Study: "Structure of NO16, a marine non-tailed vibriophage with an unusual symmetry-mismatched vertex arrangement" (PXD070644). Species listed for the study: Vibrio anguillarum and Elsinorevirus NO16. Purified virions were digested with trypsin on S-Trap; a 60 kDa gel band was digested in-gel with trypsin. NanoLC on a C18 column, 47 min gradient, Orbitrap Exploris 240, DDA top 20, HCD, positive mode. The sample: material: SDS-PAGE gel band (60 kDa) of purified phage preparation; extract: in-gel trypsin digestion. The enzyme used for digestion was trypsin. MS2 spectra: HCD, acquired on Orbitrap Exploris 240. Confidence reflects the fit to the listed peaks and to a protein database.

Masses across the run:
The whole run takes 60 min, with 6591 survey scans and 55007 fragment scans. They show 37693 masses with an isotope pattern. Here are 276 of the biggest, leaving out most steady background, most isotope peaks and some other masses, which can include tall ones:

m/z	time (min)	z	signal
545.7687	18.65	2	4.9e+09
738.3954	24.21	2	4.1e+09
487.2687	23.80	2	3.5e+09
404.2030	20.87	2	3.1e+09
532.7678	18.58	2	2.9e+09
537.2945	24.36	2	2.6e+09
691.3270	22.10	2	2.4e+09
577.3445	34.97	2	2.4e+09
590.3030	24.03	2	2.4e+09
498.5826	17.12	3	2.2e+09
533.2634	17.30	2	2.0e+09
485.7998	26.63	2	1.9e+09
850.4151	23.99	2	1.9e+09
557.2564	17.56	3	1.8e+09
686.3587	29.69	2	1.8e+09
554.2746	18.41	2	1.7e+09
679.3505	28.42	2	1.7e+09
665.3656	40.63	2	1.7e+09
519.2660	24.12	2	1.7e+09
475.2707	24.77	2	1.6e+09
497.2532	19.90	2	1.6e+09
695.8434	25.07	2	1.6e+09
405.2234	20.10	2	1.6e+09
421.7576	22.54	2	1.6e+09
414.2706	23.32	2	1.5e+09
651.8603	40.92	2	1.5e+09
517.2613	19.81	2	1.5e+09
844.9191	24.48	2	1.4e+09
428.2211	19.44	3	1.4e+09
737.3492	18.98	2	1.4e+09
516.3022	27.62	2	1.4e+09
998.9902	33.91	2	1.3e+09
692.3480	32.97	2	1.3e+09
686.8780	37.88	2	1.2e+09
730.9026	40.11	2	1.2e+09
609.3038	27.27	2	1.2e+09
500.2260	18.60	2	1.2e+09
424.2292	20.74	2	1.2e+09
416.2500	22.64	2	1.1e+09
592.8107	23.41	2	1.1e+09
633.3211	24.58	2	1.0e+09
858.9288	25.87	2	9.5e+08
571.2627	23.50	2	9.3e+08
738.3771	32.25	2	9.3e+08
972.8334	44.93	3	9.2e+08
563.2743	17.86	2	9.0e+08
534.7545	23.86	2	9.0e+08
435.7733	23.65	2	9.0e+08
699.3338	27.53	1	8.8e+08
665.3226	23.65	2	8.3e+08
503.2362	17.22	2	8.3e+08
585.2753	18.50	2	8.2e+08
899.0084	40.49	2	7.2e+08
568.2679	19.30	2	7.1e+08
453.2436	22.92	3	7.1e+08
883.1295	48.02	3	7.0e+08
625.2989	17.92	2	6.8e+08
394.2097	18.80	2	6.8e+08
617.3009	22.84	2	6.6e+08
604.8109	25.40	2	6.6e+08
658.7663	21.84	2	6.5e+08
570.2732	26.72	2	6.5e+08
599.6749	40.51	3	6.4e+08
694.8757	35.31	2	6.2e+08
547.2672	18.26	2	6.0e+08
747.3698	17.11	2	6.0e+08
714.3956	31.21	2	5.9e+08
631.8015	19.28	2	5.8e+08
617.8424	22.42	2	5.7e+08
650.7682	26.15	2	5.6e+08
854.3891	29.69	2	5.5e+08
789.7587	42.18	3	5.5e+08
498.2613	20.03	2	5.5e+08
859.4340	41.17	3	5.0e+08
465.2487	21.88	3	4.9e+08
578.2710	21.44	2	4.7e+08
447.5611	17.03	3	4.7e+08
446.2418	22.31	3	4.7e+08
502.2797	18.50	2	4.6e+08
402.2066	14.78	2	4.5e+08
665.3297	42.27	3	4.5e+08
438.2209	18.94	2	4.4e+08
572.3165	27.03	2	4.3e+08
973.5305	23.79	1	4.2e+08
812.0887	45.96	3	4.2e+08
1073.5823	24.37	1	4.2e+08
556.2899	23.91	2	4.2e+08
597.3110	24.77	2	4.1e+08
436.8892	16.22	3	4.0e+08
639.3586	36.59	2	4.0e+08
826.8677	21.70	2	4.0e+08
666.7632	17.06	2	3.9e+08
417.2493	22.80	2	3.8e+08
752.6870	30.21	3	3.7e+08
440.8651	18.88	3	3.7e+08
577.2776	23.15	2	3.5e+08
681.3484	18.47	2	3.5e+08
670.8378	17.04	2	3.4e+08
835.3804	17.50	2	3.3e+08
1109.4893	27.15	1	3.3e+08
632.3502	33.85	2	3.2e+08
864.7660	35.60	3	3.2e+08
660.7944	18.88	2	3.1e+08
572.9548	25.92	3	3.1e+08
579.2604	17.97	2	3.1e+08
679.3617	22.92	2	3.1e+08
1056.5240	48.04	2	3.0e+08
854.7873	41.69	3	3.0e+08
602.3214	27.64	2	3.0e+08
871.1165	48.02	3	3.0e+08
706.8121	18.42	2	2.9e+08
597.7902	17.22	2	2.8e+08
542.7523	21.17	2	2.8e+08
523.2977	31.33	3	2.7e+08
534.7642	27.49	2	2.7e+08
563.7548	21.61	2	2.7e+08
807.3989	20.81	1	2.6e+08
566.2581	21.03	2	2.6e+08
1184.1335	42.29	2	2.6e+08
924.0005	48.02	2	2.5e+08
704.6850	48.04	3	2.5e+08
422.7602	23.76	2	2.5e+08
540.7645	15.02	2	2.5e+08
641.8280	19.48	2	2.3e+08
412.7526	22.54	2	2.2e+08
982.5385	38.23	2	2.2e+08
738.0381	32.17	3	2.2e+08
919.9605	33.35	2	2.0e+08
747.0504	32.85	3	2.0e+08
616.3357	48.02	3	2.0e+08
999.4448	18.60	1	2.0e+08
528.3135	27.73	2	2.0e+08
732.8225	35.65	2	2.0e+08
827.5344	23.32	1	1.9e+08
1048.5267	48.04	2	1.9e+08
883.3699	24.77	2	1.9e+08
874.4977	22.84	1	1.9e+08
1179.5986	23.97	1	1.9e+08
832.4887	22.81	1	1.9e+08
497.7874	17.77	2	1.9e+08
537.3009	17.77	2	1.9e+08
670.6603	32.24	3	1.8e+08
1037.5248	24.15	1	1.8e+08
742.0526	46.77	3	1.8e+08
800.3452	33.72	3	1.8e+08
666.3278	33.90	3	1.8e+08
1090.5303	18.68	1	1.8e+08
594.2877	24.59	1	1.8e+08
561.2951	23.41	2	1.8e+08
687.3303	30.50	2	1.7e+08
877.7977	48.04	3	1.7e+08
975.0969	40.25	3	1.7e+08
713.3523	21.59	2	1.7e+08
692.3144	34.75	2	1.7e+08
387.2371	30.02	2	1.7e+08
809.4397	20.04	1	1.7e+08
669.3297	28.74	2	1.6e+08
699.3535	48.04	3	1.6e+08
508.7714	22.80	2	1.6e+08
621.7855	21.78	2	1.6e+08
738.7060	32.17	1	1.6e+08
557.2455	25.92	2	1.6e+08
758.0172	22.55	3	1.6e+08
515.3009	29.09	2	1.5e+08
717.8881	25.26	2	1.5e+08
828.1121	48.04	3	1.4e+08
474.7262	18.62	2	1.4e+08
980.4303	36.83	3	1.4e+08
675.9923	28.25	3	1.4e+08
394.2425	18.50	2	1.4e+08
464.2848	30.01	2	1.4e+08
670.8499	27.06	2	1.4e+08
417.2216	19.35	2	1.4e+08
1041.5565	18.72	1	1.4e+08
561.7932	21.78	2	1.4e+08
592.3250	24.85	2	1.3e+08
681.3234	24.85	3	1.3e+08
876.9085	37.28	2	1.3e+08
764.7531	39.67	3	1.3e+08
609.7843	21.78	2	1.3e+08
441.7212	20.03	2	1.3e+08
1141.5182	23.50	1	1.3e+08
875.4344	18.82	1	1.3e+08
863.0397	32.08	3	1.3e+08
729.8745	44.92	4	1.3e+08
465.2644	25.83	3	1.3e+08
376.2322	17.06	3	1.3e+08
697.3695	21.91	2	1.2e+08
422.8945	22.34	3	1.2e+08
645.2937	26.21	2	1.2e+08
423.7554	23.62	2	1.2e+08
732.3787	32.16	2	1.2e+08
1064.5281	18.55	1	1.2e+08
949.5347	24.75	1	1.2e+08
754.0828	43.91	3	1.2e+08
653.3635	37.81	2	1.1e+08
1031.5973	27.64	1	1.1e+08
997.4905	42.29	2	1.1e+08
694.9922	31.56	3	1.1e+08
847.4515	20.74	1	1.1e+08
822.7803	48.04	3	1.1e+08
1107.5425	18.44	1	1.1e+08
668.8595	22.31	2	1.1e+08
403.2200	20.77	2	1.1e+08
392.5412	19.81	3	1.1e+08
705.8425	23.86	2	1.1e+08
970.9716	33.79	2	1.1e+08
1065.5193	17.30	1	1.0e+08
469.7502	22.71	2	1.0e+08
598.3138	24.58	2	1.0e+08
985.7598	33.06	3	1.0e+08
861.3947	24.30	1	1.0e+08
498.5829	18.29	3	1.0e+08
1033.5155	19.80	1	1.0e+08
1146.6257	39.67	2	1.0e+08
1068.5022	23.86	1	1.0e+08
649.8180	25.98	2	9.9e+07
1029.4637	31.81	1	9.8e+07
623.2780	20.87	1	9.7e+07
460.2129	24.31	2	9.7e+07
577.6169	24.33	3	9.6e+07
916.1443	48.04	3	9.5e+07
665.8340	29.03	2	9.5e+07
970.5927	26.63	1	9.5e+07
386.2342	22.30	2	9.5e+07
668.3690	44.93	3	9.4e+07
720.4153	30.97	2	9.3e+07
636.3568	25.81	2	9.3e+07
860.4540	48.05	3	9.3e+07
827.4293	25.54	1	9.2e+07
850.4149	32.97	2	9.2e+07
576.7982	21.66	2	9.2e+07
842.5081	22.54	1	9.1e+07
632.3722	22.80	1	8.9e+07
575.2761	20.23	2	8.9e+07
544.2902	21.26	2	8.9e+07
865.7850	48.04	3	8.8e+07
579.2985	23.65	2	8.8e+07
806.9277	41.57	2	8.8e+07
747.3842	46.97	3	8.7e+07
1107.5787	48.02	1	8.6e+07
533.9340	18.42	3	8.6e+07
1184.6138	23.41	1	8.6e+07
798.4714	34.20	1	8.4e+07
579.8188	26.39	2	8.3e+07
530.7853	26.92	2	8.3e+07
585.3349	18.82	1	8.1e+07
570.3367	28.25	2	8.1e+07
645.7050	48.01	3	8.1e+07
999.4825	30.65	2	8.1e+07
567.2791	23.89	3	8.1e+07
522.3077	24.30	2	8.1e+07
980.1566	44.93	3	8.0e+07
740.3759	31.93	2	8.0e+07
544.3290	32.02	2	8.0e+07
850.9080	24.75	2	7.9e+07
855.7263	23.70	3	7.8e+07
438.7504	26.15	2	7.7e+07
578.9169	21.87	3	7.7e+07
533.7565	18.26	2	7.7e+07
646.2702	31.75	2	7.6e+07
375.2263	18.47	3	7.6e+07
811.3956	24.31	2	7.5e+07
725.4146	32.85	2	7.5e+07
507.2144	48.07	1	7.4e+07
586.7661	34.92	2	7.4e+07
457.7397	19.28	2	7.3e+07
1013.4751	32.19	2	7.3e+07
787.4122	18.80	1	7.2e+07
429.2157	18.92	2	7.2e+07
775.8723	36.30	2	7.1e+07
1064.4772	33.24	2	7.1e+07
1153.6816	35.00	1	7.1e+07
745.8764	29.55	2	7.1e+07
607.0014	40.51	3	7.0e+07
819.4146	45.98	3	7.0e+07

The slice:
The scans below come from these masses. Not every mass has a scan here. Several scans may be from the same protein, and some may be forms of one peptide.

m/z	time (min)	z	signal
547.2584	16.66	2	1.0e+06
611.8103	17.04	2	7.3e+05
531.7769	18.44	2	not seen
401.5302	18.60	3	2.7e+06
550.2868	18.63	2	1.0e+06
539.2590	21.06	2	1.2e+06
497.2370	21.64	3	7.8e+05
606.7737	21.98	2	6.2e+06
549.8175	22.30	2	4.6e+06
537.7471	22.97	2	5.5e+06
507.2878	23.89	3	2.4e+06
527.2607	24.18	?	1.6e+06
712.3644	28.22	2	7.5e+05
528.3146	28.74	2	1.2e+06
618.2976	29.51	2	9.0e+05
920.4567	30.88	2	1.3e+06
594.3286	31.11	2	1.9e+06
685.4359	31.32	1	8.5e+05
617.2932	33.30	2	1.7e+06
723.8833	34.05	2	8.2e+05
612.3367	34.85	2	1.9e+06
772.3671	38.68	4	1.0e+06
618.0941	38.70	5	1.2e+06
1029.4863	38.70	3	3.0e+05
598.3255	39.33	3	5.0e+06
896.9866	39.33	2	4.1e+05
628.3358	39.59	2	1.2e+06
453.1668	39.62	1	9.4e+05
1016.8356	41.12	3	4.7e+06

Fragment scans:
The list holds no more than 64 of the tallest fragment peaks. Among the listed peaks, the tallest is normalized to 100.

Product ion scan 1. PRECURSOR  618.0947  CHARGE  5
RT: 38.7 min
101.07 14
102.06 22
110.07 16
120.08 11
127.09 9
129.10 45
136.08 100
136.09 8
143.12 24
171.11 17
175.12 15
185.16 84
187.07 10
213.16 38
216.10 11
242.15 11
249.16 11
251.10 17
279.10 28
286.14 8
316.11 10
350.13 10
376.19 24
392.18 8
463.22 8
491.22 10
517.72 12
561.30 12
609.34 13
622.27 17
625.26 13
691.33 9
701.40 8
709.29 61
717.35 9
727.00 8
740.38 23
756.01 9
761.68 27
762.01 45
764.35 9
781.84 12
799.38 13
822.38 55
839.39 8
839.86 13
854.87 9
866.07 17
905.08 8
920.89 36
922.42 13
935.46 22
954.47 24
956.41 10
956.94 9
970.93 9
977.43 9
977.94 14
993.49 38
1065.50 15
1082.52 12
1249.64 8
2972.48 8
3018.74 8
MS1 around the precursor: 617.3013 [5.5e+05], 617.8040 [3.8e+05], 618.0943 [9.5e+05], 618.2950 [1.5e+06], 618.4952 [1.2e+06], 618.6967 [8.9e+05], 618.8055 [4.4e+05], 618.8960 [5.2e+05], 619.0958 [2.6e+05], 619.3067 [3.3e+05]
Peptide call: VLYDAEISQIHQSVTDTNVILSMDNSR plus a potassium ion in place of a proton (+37.956 Da), site not determined, 90%
Matched peaks:
175.12	y(1)
376.19	y(3)
491.22	y(4)
622.27	y(5)
709.29	y(6)
822.38	y(7)
935.46	y(8)
1249.64	y(11)
977.94	y(17)(2+)
761.68	y(20)(3+)
799.38	y(21)(3+)
866.07	y(23)(3+)
213.16	b(2)
691.33	b(6)
185.16	a(2)
187.07	internal DA
216.10	internal SQ
242.15	internal QI
251.10	internal YD-28
279.10	internal YD
316.11	internal DAE
350.13	internal YDA
392.18	internal LYD
463.22	internal LYDA
101.07	Q immonium
102.06	E immonium
110.07	H immonium
136.08	Y immonium
762.01	y(20)(3+) M+1

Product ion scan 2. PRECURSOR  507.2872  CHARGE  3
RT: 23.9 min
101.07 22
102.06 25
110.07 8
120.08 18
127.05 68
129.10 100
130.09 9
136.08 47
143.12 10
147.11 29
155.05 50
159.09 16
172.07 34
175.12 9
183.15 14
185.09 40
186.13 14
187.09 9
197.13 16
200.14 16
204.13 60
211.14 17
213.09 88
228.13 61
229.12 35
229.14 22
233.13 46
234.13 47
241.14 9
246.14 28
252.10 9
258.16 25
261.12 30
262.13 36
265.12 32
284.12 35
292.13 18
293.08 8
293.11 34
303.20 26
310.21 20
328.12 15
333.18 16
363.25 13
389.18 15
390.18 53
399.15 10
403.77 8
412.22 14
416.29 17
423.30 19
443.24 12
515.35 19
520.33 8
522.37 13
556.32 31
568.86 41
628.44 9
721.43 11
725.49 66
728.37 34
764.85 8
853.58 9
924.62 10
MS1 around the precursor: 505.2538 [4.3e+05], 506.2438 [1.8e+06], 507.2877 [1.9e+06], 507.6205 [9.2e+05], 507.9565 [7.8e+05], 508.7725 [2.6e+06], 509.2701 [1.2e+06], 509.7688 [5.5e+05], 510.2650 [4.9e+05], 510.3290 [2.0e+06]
Peptide call: GNPDPDAKPIVLVGK, 99%
Source protein: Probable cytosol aminopeptidase (pepA, A0A191W6A9)
Matched peaks:
147.11	y(1)
204.13	y(2)
303.20	y(3)
416.29	y(4)
515.35	y(5)
628.44	y(6)
725.49	y(7)
363.25	y(7)(2+)
853.58	y(8)
924.62	y(9)
520.33	y(10)(2+)
568.86	y(11)(2+)
172.07	b(2)
129.10	y(1)-18
130.09	y(1)-17
155.05	b(2)-17
252.10	b(3)-17
389.18	b(8)-18(2+)
284.12	internal PDA
310.21	internal PIV
328.12	internal DPD
399.15	internal DPDA
412.22	internal PDAK
423.30	internal PIVL
522.37	internal PIVLV

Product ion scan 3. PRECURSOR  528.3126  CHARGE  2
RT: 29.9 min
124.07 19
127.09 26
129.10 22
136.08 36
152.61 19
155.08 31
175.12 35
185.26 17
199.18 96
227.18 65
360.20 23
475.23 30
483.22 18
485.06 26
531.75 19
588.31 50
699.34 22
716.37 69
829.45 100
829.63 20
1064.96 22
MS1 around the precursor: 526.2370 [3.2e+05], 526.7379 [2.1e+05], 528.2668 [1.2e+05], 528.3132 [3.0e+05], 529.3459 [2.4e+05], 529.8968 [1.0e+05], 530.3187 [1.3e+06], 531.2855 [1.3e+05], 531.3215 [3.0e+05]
Peptide call: ILLQIDNAR, 90%; or LLLQIDNAR, 10%
Matched peaks (first sequence):
175.12	y(1)
360.20	y(3)
475.23	y(4)
588.31	y(5)
716.37	y(6)
829.45	y(7)
227.18	b(2)
699.34	y(6)-17
199.18	a(2)

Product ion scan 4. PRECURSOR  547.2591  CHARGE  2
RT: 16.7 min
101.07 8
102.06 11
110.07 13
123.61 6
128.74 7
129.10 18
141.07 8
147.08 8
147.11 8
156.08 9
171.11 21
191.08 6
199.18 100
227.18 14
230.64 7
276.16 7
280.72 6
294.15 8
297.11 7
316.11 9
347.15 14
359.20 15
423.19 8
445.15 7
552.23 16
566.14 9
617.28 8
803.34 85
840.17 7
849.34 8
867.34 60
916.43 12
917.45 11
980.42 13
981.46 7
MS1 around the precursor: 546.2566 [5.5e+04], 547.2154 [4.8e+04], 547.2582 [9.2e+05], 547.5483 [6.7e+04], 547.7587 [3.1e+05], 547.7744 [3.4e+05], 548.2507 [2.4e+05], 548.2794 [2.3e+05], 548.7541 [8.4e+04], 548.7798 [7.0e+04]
Peptide call: IIGEEEM(+15.99)EK, 99%
Source protein: Probable cytosol aminopeptidase (pepA, A0A191W6A9)
Matched peaks:
147.11	y(1)
276.16	y(2)
423.19	y(3)
552.23	y(4)
867.34	y(7)
980.42	y(8)
227.18	b(2)
129.10	y(1)-18
803.34	y(7)-64
849.34	y(7)-18
916.43	y(8)-64
199.18	a(2)
171.11	internal IG
316.11	internal GEE
102.06	E immonium

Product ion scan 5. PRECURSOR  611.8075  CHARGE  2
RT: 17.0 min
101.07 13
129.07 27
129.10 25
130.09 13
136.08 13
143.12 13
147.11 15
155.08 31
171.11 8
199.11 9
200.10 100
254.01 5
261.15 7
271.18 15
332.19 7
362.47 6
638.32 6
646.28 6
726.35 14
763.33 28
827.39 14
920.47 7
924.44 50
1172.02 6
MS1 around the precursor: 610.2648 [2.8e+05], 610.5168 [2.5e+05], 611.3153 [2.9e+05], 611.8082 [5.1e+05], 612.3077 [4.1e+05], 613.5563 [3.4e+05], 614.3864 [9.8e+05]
Peptide call: GAAVPTSGSYANK, 99%
Source protein: DUF3466 family protein (PL14_17830, A0ABD4QZ07)
Matched peaks:
147.11	y(1)
261.15	y(2)
332.19	y(3)
726.35	y(7)
827.39	y(8)
924.44	y(9)
129.07	b(2)
200.10	b(3)
129.10	y(1)-18
130.09	y(1)-17
101.07	a(2)
143.12	internal AV-28
171.11	internal AV
199.11	internal PT
136.08	Y immonium

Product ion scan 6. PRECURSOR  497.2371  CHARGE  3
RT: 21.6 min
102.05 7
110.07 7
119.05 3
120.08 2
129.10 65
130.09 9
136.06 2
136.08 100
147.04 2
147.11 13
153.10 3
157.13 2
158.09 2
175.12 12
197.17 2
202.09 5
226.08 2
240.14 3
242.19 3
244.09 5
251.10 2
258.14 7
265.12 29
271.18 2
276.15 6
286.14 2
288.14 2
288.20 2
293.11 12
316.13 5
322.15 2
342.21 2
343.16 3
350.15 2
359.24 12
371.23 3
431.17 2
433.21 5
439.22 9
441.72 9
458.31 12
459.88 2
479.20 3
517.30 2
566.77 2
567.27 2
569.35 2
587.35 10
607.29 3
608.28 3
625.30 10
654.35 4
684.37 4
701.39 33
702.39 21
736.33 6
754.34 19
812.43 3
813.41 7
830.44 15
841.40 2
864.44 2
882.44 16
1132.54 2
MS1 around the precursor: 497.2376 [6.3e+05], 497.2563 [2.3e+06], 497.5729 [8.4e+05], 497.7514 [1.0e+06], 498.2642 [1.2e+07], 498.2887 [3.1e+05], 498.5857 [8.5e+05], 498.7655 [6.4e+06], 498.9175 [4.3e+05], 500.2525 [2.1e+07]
Peptide call: LPM(+15.99)ADEYHEQLK, 90%
Source protein: Probable cytosol aminopeptidase (pepA, A0A191W6A9)
Matched peaks:
147.11	y(1)
517.30	y(4)
654.35	y(5)
1132.54	y(9)
566.77	y(9)(2+)
129.10	y(1)-18
130.09	y(1)-17
242.19	y(2)-18
371.23	y(3)-17
102.05	E immonium
110.07	H immonium
136.08	Y immonium
567.27	y(9)(2+) M+1
Probable second peptide in the scan: YENEVALR, 2+, precursor 497.25. Ions: y(1) 175.12, y(2) 288.20, b(2) 293.11, y(3) 359.24, y(4) 458.31, y(5) 587.35, y(6) 701.39, y(7) 830.44

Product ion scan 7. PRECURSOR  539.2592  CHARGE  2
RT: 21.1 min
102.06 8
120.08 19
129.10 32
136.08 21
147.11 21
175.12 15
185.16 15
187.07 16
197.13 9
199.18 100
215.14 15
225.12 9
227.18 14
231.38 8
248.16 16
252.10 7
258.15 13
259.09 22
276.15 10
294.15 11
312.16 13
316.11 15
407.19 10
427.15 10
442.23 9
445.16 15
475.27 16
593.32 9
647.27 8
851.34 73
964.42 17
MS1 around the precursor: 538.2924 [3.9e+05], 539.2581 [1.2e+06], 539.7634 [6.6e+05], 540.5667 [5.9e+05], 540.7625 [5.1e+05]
Against scan 4, the neutral mass is about 16.00 Da lighter. The peaks in common include scan 4's b(2), y(1) and y(2). Moved by the same mass: scan 4's y(3) to 407.19, y(7) to 851.34, y(8) to 964.42.
Peptide call: IIGEEEMEK, 99%
Source protein: Probable cytosol aminopeptidase (pepA, A0A191W6A9)
Matched peaks:
147.11	y(1)
276.15	y(2)
407.19	y(3)
851.34	y(7)
964.42	y(8)
227.18	b(2)
129.10	y(1)-18
258.15	y(2)-18
647.27	y(5)-18
199.18	a(2)
187.07	internal GE
259.09	internal EE
316.11	internal GEE
445.16	internal GEEE
102.06	E immonium

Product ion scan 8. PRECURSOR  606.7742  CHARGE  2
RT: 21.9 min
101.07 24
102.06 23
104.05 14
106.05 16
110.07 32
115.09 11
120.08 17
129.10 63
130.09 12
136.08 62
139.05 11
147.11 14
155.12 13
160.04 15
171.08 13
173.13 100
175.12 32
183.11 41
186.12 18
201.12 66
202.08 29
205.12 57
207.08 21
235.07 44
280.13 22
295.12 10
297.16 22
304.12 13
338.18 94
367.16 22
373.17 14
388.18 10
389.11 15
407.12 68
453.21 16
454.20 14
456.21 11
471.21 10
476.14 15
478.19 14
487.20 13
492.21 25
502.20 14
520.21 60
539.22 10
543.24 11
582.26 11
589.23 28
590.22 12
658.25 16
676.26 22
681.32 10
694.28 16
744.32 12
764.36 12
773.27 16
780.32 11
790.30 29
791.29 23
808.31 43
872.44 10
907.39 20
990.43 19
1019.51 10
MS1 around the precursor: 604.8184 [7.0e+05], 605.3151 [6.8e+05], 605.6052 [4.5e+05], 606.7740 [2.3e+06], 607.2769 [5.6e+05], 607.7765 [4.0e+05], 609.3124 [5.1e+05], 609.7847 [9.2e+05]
Peptide call: M(+15.99)SGDLSSNVTVS, 99%
Matched peaks:
106.05	y(1)
205.12	y(2)
235.07	b(2)
407.12	b(4)
520.21	b(5)
694.28	b(7)
808.31	b(8)
907.39	b(9)
171.08	b(2)-64
389.11	b(4)-18
456.21	b(5)-64
502.20	b(5)-18
543.24	b(6)-64
589.23	b(6)-18
676.26	b(7)-18
744.32	b(8)-64
790.30	b(8)-18
791.29	b(8)-17
990.43	b(10)-18
207.08	a(2)
492.21	a(5)
780.32	a(8)
373.17	internal SGDL
388.18	internal SSNV
104.05	M immonium

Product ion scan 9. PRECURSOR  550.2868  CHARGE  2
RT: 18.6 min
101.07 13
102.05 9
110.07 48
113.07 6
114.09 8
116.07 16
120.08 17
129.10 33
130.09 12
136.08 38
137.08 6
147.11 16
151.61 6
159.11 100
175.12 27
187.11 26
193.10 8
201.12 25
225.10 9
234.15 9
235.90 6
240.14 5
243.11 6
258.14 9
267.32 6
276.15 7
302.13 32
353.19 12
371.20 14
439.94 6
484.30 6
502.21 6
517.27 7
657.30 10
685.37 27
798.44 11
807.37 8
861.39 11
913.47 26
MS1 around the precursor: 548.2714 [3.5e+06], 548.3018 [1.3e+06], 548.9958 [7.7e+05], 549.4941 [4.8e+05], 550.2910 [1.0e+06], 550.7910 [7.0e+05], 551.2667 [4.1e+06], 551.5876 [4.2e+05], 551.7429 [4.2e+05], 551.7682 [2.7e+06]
Peptide call: SVDLGGSIHSK, 90%
Source protein: endopeptidase La (EAY46_11950, A0ABR9Z5P4)
Matched peaks:
147.11	y(1)
234.15	y(2)
371.20	y(3)
685.37	y(7)
798.44	y(8)
913.47	y(9)
187.11	b(2)
302.13	b(3)
129.10	y(1)-18
130.09	y(1)-17
353.19	y(3)-18
159.11	a(2)
201.12	internal SI
225.10	internal HS
240.14	internal GSI-18
258.14	internal GSI
110.07	H immonium

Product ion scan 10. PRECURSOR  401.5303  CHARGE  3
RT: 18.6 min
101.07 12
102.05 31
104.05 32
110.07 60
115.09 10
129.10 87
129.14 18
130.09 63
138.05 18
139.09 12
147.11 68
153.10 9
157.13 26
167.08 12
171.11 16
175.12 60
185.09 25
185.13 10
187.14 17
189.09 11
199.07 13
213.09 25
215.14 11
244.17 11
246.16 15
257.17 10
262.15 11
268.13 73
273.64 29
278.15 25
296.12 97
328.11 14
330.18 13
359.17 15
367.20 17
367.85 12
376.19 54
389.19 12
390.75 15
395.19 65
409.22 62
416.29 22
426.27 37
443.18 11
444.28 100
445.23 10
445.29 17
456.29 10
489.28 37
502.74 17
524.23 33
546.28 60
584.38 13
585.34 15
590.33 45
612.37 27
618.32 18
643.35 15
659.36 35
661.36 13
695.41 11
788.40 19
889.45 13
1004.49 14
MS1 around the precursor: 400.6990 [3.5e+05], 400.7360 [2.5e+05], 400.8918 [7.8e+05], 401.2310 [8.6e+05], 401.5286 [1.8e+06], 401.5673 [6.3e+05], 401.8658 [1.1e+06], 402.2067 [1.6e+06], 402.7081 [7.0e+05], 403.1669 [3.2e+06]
Peptide call: TPDTELHYAR, 99%
Source protein: endopeptidase La (EAY46_11950, A0ABR9Z5P4)
Matched peaks:
175.12	y(1)
246.16	y(2)
409.22	y(3)
546.28	y(4)
273.64	y(4)(2+)
659.36	y(5)
330.18	y(5)(2+)
788.40	y(6)
889.45	y(7)
445.23	y(7)(2+)
1004.49	y(8)
502.74	y(8)(2+)
367.85	y(9)(3+)
296.12	b(3)-18
171.11	a(2)
443.18	internal PDTE
102.05	E immonium
110.07	H immonium

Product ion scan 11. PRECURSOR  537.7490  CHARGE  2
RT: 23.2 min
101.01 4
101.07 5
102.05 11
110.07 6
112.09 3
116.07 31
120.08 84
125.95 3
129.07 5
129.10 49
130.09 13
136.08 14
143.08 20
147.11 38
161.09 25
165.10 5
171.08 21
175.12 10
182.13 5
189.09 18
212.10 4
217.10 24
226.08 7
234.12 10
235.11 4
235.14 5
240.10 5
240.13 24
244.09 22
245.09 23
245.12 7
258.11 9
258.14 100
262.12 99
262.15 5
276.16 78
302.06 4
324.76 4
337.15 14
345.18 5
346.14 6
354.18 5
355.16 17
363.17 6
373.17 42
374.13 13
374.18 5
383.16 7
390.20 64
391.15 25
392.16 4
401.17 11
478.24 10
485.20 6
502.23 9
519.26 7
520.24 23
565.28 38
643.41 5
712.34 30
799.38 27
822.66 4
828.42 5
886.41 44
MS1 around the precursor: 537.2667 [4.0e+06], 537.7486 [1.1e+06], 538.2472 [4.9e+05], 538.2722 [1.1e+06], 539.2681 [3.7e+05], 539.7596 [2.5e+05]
Peptide call: not identified

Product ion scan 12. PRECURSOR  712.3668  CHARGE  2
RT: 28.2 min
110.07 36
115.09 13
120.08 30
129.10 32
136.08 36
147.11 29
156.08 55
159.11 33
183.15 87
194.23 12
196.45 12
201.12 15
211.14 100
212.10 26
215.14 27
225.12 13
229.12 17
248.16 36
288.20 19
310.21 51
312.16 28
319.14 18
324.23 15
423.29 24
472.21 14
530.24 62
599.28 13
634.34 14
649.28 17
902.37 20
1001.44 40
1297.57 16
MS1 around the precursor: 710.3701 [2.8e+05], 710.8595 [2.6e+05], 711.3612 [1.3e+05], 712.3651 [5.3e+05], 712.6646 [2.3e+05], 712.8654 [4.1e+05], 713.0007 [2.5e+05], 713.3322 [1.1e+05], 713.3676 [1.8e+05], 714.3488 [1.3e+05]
Peptide call: LPIVVEENPNYH, 99%
Source protein: endopeptidase La (EAY46_11950, A0ABR9Z5P4)
Matched peaks:
156.08	y(1)
319.14	y(2)
530.24	y(4)
902.37	y(7)
1001.44	y(8)
211.14	b(2)
324.23	b(3)
423.29	b(4)
183.15	a(2)
201.12	internal VE-28
212.10	internal NP
229.12	internal VE
310.21	internal PIV
472.21	internal VEEN
110.07	H immonium
136.08	Y immonium

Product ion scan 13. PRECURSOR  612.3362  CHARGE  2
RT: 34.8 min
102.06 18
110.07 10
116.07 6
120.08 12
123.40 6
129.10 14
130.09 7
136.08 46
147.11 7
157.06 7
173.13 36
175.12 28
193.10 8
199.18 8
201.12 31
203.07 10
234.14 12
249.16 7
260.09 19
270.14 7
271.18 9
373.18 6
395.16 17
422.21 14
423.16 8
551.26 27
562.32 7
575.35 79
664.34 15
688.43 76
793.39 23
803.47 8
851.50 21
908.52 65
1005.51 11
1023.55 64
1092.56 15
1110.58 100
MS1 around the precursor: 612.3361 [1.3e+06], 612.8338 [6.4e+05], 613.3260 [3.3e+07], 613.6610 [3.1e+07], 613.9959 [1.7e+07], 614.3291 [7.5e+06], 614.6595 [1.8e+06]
Peptide call: ISDGYISSLLR, 99%
Source protein: Probable cytosol aminopeptidase (pepA, A0A191W6A9)
Matched peaks:
175.12	y(1)
575.35	y(5)
688.43	y(6)
851.50	y(7)
908.52	y(8)
1023.55	y(9)
1110.58	y(10)
201.12	b(2)
271.18	y(2)-17
1092.56	y(10)-18
173.13	a(2)
203.07	internal SD
260.09	internal SDG
136.08	Y immonium

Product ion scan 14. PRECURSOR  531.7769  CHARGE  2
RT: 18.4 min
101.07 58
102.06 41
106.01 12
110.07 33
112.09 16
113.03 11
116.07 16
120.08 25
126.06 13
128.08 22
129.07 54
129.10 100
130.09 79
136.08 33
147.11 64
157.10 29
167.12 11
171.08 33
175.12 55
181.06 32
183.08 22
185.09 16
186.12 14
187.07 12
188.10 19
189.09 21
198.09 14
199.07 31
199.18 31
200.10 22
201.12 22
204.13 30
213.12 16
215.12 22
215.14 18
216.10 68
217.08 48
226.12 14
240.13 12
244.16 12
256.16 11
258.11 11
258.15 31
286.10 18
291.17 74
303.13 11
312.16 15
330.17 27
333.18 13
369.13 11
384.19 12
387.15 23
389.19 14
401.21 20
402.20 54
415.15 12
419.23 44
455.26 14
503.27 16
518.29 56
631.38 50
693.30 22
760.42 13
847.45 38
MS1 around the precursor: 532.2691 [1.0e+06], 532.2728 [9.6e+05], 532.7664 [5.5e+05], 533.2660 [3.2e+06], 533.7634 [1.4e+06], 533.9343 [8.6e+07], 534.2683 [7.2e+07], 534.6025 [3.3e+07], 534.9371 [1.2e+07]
Peptide call: TNSELVQSGK, 99%
Matched peaks:
147.11	y(1)
204.13	y(2)
291.17	y(3)
419.23	y(4)
518.29	y(5)
631.38	y(6)
760.42	y(7)
847.45	y(8)
216.10	b(2)
303.13	b(3)
129.10	y(1)-18
130.09	y(1)-17
186.12	y(2)-18
401.21	y(4)-18
402.20	y(4)-17
198.09	b(2)-18
199.07	b(2)-17
286.10	b(3)-17
415.15	b(4)-17
188.10	a(2)
312.16	internal SEL-18
330.17	internal SEL
101.07	Q immonium
102.06	E immonium

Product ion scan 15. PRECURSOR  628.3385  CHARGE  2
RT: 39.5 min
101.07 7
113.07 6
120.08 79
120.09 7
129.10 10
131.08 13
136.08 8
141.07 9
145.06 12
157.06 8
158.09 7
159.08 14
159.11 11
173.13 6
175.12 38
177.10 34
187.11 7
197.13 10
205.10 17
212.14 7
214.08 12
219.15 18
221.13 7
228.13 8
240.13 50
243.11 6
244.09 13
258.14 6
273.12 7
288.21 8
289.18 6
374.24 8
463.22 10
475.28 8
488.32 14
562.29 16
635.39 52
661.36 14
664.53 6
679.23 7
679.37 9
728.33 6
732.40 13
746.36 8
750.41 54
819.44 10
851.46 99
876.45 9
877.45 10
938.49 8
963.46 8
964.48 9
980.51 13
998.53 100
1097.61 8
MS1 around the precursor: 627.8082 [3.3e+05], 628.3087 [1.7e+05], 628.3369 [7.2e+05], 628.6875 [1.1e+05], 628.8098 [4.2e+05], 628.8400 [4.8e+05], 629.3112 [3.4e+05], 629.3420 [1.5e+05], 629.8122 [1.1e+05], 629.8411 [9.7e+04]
Peptide call: GTVFTDFSLIR, 99%
Source protein: endopeptidase La (EAY46_11950, A0ABR9Z5P4)
Matched peaks:
175.12	y(1)
288.21	y(2)
488.32	y(4)
635.39	y(5)
750.41	y(6)
851.46	y(7)
998.53	y(8)
1097.61	y(9)
159.08	b(2)
258.14	b(3)
158.09	y(1)-17
732.40	y(6)-18
980.51	y(8)-18
141.07	b(2)-18
240.13	b(3)-18
131.08	a(2)
463.22	internal VFTD
120.08	F immonium

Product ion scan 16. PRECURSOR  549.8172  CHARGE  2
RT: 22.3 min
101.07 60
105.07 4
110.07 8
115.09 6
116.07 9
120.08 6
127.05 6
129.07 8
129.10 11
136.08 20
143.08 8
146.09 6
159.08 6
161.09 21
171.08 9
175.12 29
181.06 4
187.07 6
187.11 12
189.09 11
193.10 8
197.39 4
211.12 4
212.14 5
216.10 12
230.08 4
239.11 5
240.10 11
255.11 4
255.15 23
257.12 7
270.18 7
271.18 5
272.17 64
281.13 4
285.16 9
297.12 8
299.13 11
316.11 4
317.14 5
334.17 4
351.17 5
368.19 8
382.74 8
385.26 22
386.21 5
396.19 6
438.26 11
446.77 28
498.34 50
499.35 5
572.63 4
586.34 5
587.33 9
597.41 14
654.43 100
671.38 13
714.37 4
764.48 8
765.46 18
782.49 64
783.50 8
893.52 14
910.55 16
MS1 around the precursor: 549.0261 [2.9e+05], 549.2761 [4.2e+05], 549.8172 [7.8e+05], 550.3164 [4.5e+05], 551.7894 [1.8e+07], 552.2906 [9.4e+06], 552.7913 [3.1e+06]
Peptide call: TSQQGVIIPR, 99%
Source protein: endopeptidase La (EAY46_11950, A0ABR9Z5P4)
Matched peaks:
175.12	y(1)
272.17	y(2)
385.26	y(3)
498.34	y(4)
597.41	y(5)
654.43	y(6)
782.49	y(7)
910.55	y(8)
189.09	b(2)
317.14	b(3)
714.37	b(7)
255.15	y(2)-17
765.46	y(7)-17
893.52	y(8)-17
171.08	b(2)-18
299.13	b(3)-18
161.09	a(2)
216.10	internal SQ
257.12	internal QQ
270.18	internal GVI
285.16	internal QGV
101.07	Q immonium

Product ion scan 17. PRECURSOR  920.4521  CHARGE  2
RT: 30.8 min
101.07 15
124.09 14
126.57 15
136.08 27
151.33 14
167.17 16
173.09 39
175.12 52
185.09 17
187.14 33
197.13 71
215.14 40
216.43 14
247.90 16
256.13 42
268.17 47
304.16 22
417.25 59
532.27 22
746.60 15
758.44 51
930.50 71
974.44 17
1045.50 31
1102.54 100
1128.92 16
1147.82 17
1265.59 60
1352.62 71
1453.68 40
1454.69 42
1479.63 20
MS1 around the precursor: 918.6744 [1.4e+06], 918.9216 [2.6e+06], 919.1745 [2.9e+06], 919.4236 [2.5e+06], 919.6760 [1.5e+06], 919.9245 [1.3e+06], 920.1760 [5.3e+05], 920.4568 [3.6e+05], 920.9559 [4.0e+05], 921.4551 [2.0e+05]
Peptide call: ITATTSYGDGDIIDIER, 99%
Source protein: endopeptidase La (EAY46_11950, A0ABR9Z5P4)
Matched peaks:
175.12	y(1)
304.16	y(2)
417.25	y(3)
532.27	y(4)
758.44	y(6)
930.50	y(8)
1045.50	y(9)
1102.54	y(10)
1265.59	y(11)
1352.62	y(12)
1453.68	y(13)
215.14	b(2)
197.13	b(2)-18
268.17	b(3)-18
187.14	a(2)
173.09	internal TA
136.08	Y immonium
1454.69	y(13) M+1

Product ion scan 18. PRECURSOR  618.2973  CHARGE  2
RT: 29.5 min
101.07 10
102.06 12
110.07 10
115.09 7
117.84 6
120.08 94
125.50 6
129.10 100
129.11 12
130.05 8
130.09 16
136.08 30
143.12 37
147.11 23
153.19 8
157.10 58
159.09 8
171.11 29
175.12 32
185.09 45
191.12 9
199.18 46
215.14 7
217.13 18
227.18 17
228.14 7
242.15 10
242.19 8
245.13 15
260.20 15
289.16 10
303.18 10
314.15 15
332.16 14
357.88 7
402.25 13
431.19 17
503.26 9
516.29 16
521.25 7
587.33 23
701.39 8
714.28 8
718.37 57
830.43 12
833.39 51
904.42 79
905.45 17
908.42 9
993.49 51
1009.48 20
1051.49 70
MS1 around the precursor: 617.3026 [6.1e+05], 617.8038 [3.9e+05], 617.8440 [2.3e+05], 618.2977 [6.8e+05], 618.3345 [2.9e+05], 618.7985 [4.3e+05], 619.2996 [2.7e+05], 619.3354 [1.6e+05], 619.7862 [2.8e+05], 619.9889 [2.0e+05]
Peptide call: SPFADMANIGGR, 99%
Source protein: Probable cytosol aminopeptidase (pepA, A0A191W6A9)
Matched peaks:
175.12	y(1)
289.16	y(3)
402.25	y(4)
516.29	y(5)
587.33	y(6)
718.37	y(7)
833.39	y(8)
904.42	y(9)
1051.49	y(10)
185.09	b(2)
332.16	b(3)
314.15	b(3)-18
157.10	a(2)
143.12	internal IG-28
171.11	internal IG
217.13	internal PF-28
228.14	internal NI
245.13	internal PF
431.19	internal PFAD
120.08	F immonium
129.11	R immonium

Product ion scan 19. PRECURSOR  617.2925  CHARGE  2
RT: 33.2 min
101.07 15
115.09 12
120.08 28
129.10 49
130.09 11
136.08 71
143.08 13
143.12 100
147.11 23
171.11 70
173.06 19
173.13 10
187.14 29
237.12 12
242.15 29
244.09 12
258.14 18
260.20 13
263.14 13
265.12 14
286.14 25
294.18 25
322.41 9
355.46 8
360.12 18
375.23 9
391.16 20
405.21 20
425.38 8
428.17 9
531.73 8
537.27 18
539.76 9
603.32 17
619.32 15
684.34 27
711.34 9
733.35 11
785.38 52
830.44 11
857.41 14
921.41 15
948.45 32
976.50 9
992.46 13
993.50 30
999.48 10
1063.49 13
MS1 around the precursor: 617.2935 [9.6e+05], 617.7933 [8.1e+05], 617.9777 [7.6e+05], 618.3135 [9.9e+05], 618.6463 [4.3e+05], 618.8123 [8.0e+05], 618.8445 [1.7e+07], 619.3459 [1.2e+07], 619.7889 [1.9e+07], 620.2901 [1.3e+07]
Peptide call: DGLYTFDQFK, 99%
Source protein: Probable cytosol aminopeptidase (pepA, A0A191W6A9)
Matched peaks:
147.11	y(1)
294.18	y(2)
537.27	y(4)
684.34	y(5)
785.38	y(6)
948.45	y(7)
173.06	b(2)
286.14	b(3)
129.10	y(1)-18
130.09	y(1)-17
405.21	y(3)-17
258.14	a(3)
391.16	internal FDQ
101.07	Q immonium
120.08	F immonium
136.08	Y immonium

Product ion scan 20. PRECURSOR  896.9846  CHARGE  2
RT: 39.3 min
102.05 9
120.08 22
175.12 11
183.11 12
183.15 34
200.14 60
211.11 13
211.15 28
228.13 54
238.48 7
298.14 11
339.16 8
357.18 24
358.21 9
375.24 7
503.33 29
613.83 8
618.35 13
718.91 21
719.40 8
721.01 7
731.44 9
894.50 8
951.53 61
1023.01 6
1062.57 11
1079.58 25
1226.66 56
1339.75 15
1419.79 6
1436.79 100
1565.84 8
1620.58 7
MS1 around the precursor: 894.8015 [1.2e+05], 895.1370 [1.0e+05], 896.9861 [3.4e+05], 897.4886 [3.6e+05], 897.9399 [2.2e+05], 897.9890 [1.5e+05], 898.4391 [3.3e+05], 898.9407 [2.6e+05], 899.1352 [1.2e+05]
Peptide call: NLEPIFQGYIDSLKR, 99%
Matched peaks:
175.12	y(1)
503.33	y(4)
618.35	y(5)
731.44	y(6)
894.50	y(7)
951.53	y(8)
1079.58	y(9)
1226.66	y(10)
613.83	y(10)(2+)
1339.75	y(11)
1436.79	y(12)
718.91	y(12)(2+)
1565.84	y(13)
228.13	b(2)
357.18	b(3)
1062.57	y(9)-17
1419.79	y(12)-17
211.11	b(2)-17
339.16	b(3)-18
200.14	a(2)
183.15	internal PI-28
211.15	internal PI
358.21	internal PIF
102.05	E immonium
120.08	F immonium

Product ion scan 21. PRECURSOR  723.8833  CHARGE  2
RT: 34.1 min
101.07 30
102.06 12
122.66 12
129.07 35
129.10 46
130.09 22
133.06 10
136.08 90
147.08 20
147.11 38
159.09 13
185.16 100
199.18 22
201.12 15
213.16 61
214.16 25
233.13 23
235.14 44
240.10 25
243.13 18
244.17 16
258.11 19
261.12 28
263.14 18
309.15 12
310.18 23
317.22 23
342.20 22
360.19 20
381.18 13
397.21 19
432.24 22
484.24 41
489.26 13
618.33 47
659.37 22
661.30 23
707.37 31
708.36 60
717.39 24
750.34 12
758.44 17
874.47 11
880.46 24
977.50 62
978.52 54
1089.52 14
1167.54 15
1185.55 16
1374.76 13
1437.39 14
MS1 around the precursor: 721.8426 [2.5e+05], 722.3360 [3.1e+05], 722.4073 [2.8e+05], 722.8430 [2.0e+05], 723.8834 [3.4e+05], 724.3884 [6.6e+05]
Peptide call: VLEQPYVWDGLK, 99%
Source protein: endopeptidase La (EAY46_11950, A0ABR9Z5P4)
Matched peaks:
147.11	y(1)
317.22	y(3)
432.24	y(4)
618.33	y(5)
717.39	y(6)
880.46	y(7)
977.50	y(8)
489.26	y(8)(2+)
213.16	b(2)
342.20	b(3)
129.10	y(1)-18
130.09	y(1)-17
185.16	a(2)
360.19	internal PYV
661.30	internal PYVWD
101.07	Q immonium
102.06	E immonium
136.08	Y immonium
159.09	W immonium

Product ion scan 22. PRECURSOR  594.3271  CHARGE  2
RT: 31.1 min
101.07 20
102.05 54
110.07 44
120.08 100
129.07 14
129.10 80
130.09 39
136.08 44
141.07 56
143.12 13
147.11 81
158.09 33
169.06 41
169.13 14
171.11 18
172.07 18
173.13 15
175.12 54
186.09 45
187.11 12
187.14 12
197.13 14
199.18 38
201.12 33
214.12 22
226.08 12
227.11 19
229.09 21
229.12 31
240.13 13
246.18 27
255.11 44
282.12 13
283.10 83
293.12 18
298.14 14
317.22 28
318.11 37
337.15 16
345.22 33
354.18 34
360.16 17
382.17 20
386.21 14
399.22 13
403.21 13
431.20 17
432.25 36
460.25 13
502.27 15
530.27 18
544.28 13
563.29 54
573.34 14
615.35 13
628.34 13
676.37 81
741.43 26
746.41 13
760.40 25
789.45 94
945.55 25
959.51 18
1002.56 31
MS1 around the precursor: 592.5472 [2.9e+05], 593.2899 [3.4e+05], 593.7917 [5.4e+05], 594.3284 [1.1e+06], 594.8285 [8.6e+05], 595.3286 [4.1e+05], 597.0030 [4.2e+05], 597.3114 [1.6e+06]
Peptide call: ANGGVLLMDAVK, 99%
Source protein: endopeptidase La (EAY46_11950, A0ABR9Z5P4)
Matched peaks:
147.11	y(1)
246.18	y(2)
317.22	y(3)
432.25	y(4)
563.29	y(5)
676.37	y(6)
789.45	y(7)
945.55	y(9)
1002.56	y(10)
186.09	b(2)
129.10	y(1)-18
130.09	y(1)-17
169.06	b(2)-17
226.08	b(3)-17
282.12	b(4)-18
283.10	b(4)-17
382.17	b(5)-17
158.09	a(2)
214.12	internal GGV
229.09	internal NGG
318.11	internal MDA
360.16	internal LMD
431.20	internal LMDA

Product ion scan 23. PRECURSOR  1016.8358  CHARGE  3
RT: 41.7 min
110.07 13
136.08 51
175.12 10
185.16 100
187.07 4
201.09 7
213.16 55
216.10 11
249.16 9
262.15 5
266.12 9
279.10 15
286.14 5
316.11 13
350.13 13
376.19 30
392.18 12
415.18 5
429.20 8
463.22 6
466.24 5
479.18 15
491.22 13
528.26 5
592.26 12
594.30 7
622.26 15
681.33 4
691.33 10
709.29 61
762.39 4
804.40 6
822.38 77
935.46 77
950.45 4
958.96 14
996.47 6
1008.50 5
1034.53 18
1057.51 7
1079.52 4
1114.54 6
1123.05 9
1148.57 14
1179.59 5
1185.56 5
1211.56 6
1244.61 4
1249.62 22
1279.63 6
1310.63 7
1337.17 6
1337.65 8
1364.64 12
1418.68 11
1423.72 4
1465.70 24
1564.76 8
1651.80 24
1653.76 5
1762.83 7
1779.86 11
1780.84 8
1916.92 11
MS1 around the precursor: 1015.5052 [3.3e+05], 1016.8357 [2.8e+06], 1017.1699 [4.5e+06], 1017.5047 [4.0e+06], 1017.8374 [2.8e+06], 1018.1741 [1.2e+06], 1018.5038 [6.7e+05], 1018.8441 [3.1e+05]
Relative to scan 1, the neutral mass is about 37.95 Da lighter. Recurring here: that scan's y(1), y(3), y(4), y(5), y(6), y(7), y(8) and y(11). Shifted by that mass, divided by the ion's charge: that scan's y(17)(2+) to 958.96.
Peptide call: VLYDAEISQIHQSVTDTNVILSMDNSR, 99%
Matched peaks:
175.12	y(1)
262.15	y(2)
376.19	y(3)
491.22	y(4)
622.26	y(5)
709.29	y(6)
822.38	y(7)
935.46	y(8)
1034.53	y(9)
1148.57	y(10)
1249.62	y(11)
1364.64	y(12)
1465.70	y(13)
1564.76	y(14)
1651.80	y(15)
1779.86	y(16)
1916.92	y(17)
958.96	y(17)(2+)
1079.52	y(19)(2+)
1123.05	y(20)(2+)
1179.59	y(21)(2+)
1418.68	y(25)(2+)
213.16	b(2)
691.33	b(6)
1279.63	b(23)(2+)
1337.17	b(24)(2+)
1762.83	y(16)-17
950.45	y(17)-17(2+)
1114.54	y(20)-17(2+)
185.16	a(2)
187.07	internal DA
201.09	internal AE
216.10	internal SQ
266.12	internal HQ
279.10	internal YD
316.11	internal DAE
350.13	internal YDA
392.18	internal LYD
429.20	internal DAEI
463.22	internal LYDA
466.24	internal SQIH
479.18	internal YDAE
110.07	H immonium
136.08	Y immonium

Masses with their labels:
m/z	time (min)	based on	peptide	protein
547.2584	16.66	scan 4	IIGEEEM(+15.99)EK	pepA
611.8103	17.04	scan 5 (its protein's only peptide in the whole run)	GAAVPTSGSYANK	DUF3466 family protein (A0ABD4QZ07) (rests on one peptide)
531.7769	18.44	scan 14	TNSELVQSGK	-
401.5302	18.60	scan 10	TPDTELHYAR	endopeptidase La (A0ABR9Z5P4)
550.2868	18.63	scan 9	SVDLGGSIHSK	endopeptidase La (A0ABR9Z5P4)
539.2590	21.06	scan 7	IIGEEEMEK	pepA
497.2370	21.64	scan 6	LPM(+15.99)ADEYHEQLK	pepA
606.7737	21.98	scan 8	M(+15.99)SGDLSSNVTVS	-
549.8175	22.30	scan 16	TSQQGVIIPR	endopeptidase La (A0ABR9Z5P4)
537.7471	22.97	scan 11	unknown	-
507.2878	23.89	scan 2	GNPDPDAKPIVLVGK	pepA
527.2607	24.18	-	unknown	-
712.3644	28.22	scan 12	LPIVVEENPNYH	endopeptidase La (A0ABR9Z5P4)
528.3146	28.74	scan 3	ILLQIDNAR	-
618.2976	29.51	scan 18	SPFADMANIGGR	pepA
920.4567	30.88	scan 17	ITATTSYGDGDIIDIER	endopeptidase La (A0ABR9Z5P4)
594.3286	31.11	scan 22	ANGGVLLMDAVK	endopeptidase La (A0ABR9Z5P4)
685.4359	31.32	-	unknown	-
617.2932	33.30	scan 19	DGLYTFDQFK	pepA
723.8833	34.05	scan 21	VLEQPYVWDGLK	endopeptidase La (A0ABR9Z5P4)
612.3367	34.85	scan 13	ISDGYISSLLR	pepA
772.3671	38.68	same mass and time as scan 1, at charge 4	VLYDAEISQIHQSVTDTNVILSMDNSR and a potassium ion in place of a proton (+37.956 Da), position not fixed by the fragments	-
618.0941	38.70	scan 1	VLYDAEISQIHQSVTDTNVILSMDNSR + a potassium ion in place of a proton (+37.956 Da) (site open)	-
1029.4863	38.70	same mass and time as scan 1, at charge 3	VLYDAEISQIHQSVTDTNVILSMDNSR with a potassium ion in place of a proton (+37.956 Da) (unlocalised)	-
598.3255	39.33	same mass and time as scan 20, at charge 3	NLEPIFQGYIDSLKR	-
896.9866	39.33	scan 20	NLEPIFQGYIDSLKR	-
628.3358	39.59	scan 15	GTVFTDFSLIR	endopeptidase La (A0ABR9Z5P4)
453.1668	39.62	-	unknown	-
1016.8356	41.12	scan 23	VLYDAEISQIHQSVTDTNVILSMDNSR	-

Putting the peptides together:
- Scans 2, 4, 6, 7, 13, 18 and 19: 6 peptides of Probable cytosol aminopeptidase (pepA, A0A191W6A9). These scans cover residues 38-48, 135-144, 221-229, 255-269 and 419-442 of its 502 residues.
- Scans 9, 10, 12, 15, 16, 17, 21 and 22: 8 peptides of endopeptidase La (EAY46_11950, A0ABR9Z5P4). These scans cover residues 317-328, 341-351, 358-381, 453-462, 587-614 and 709-718 of its 786 residues.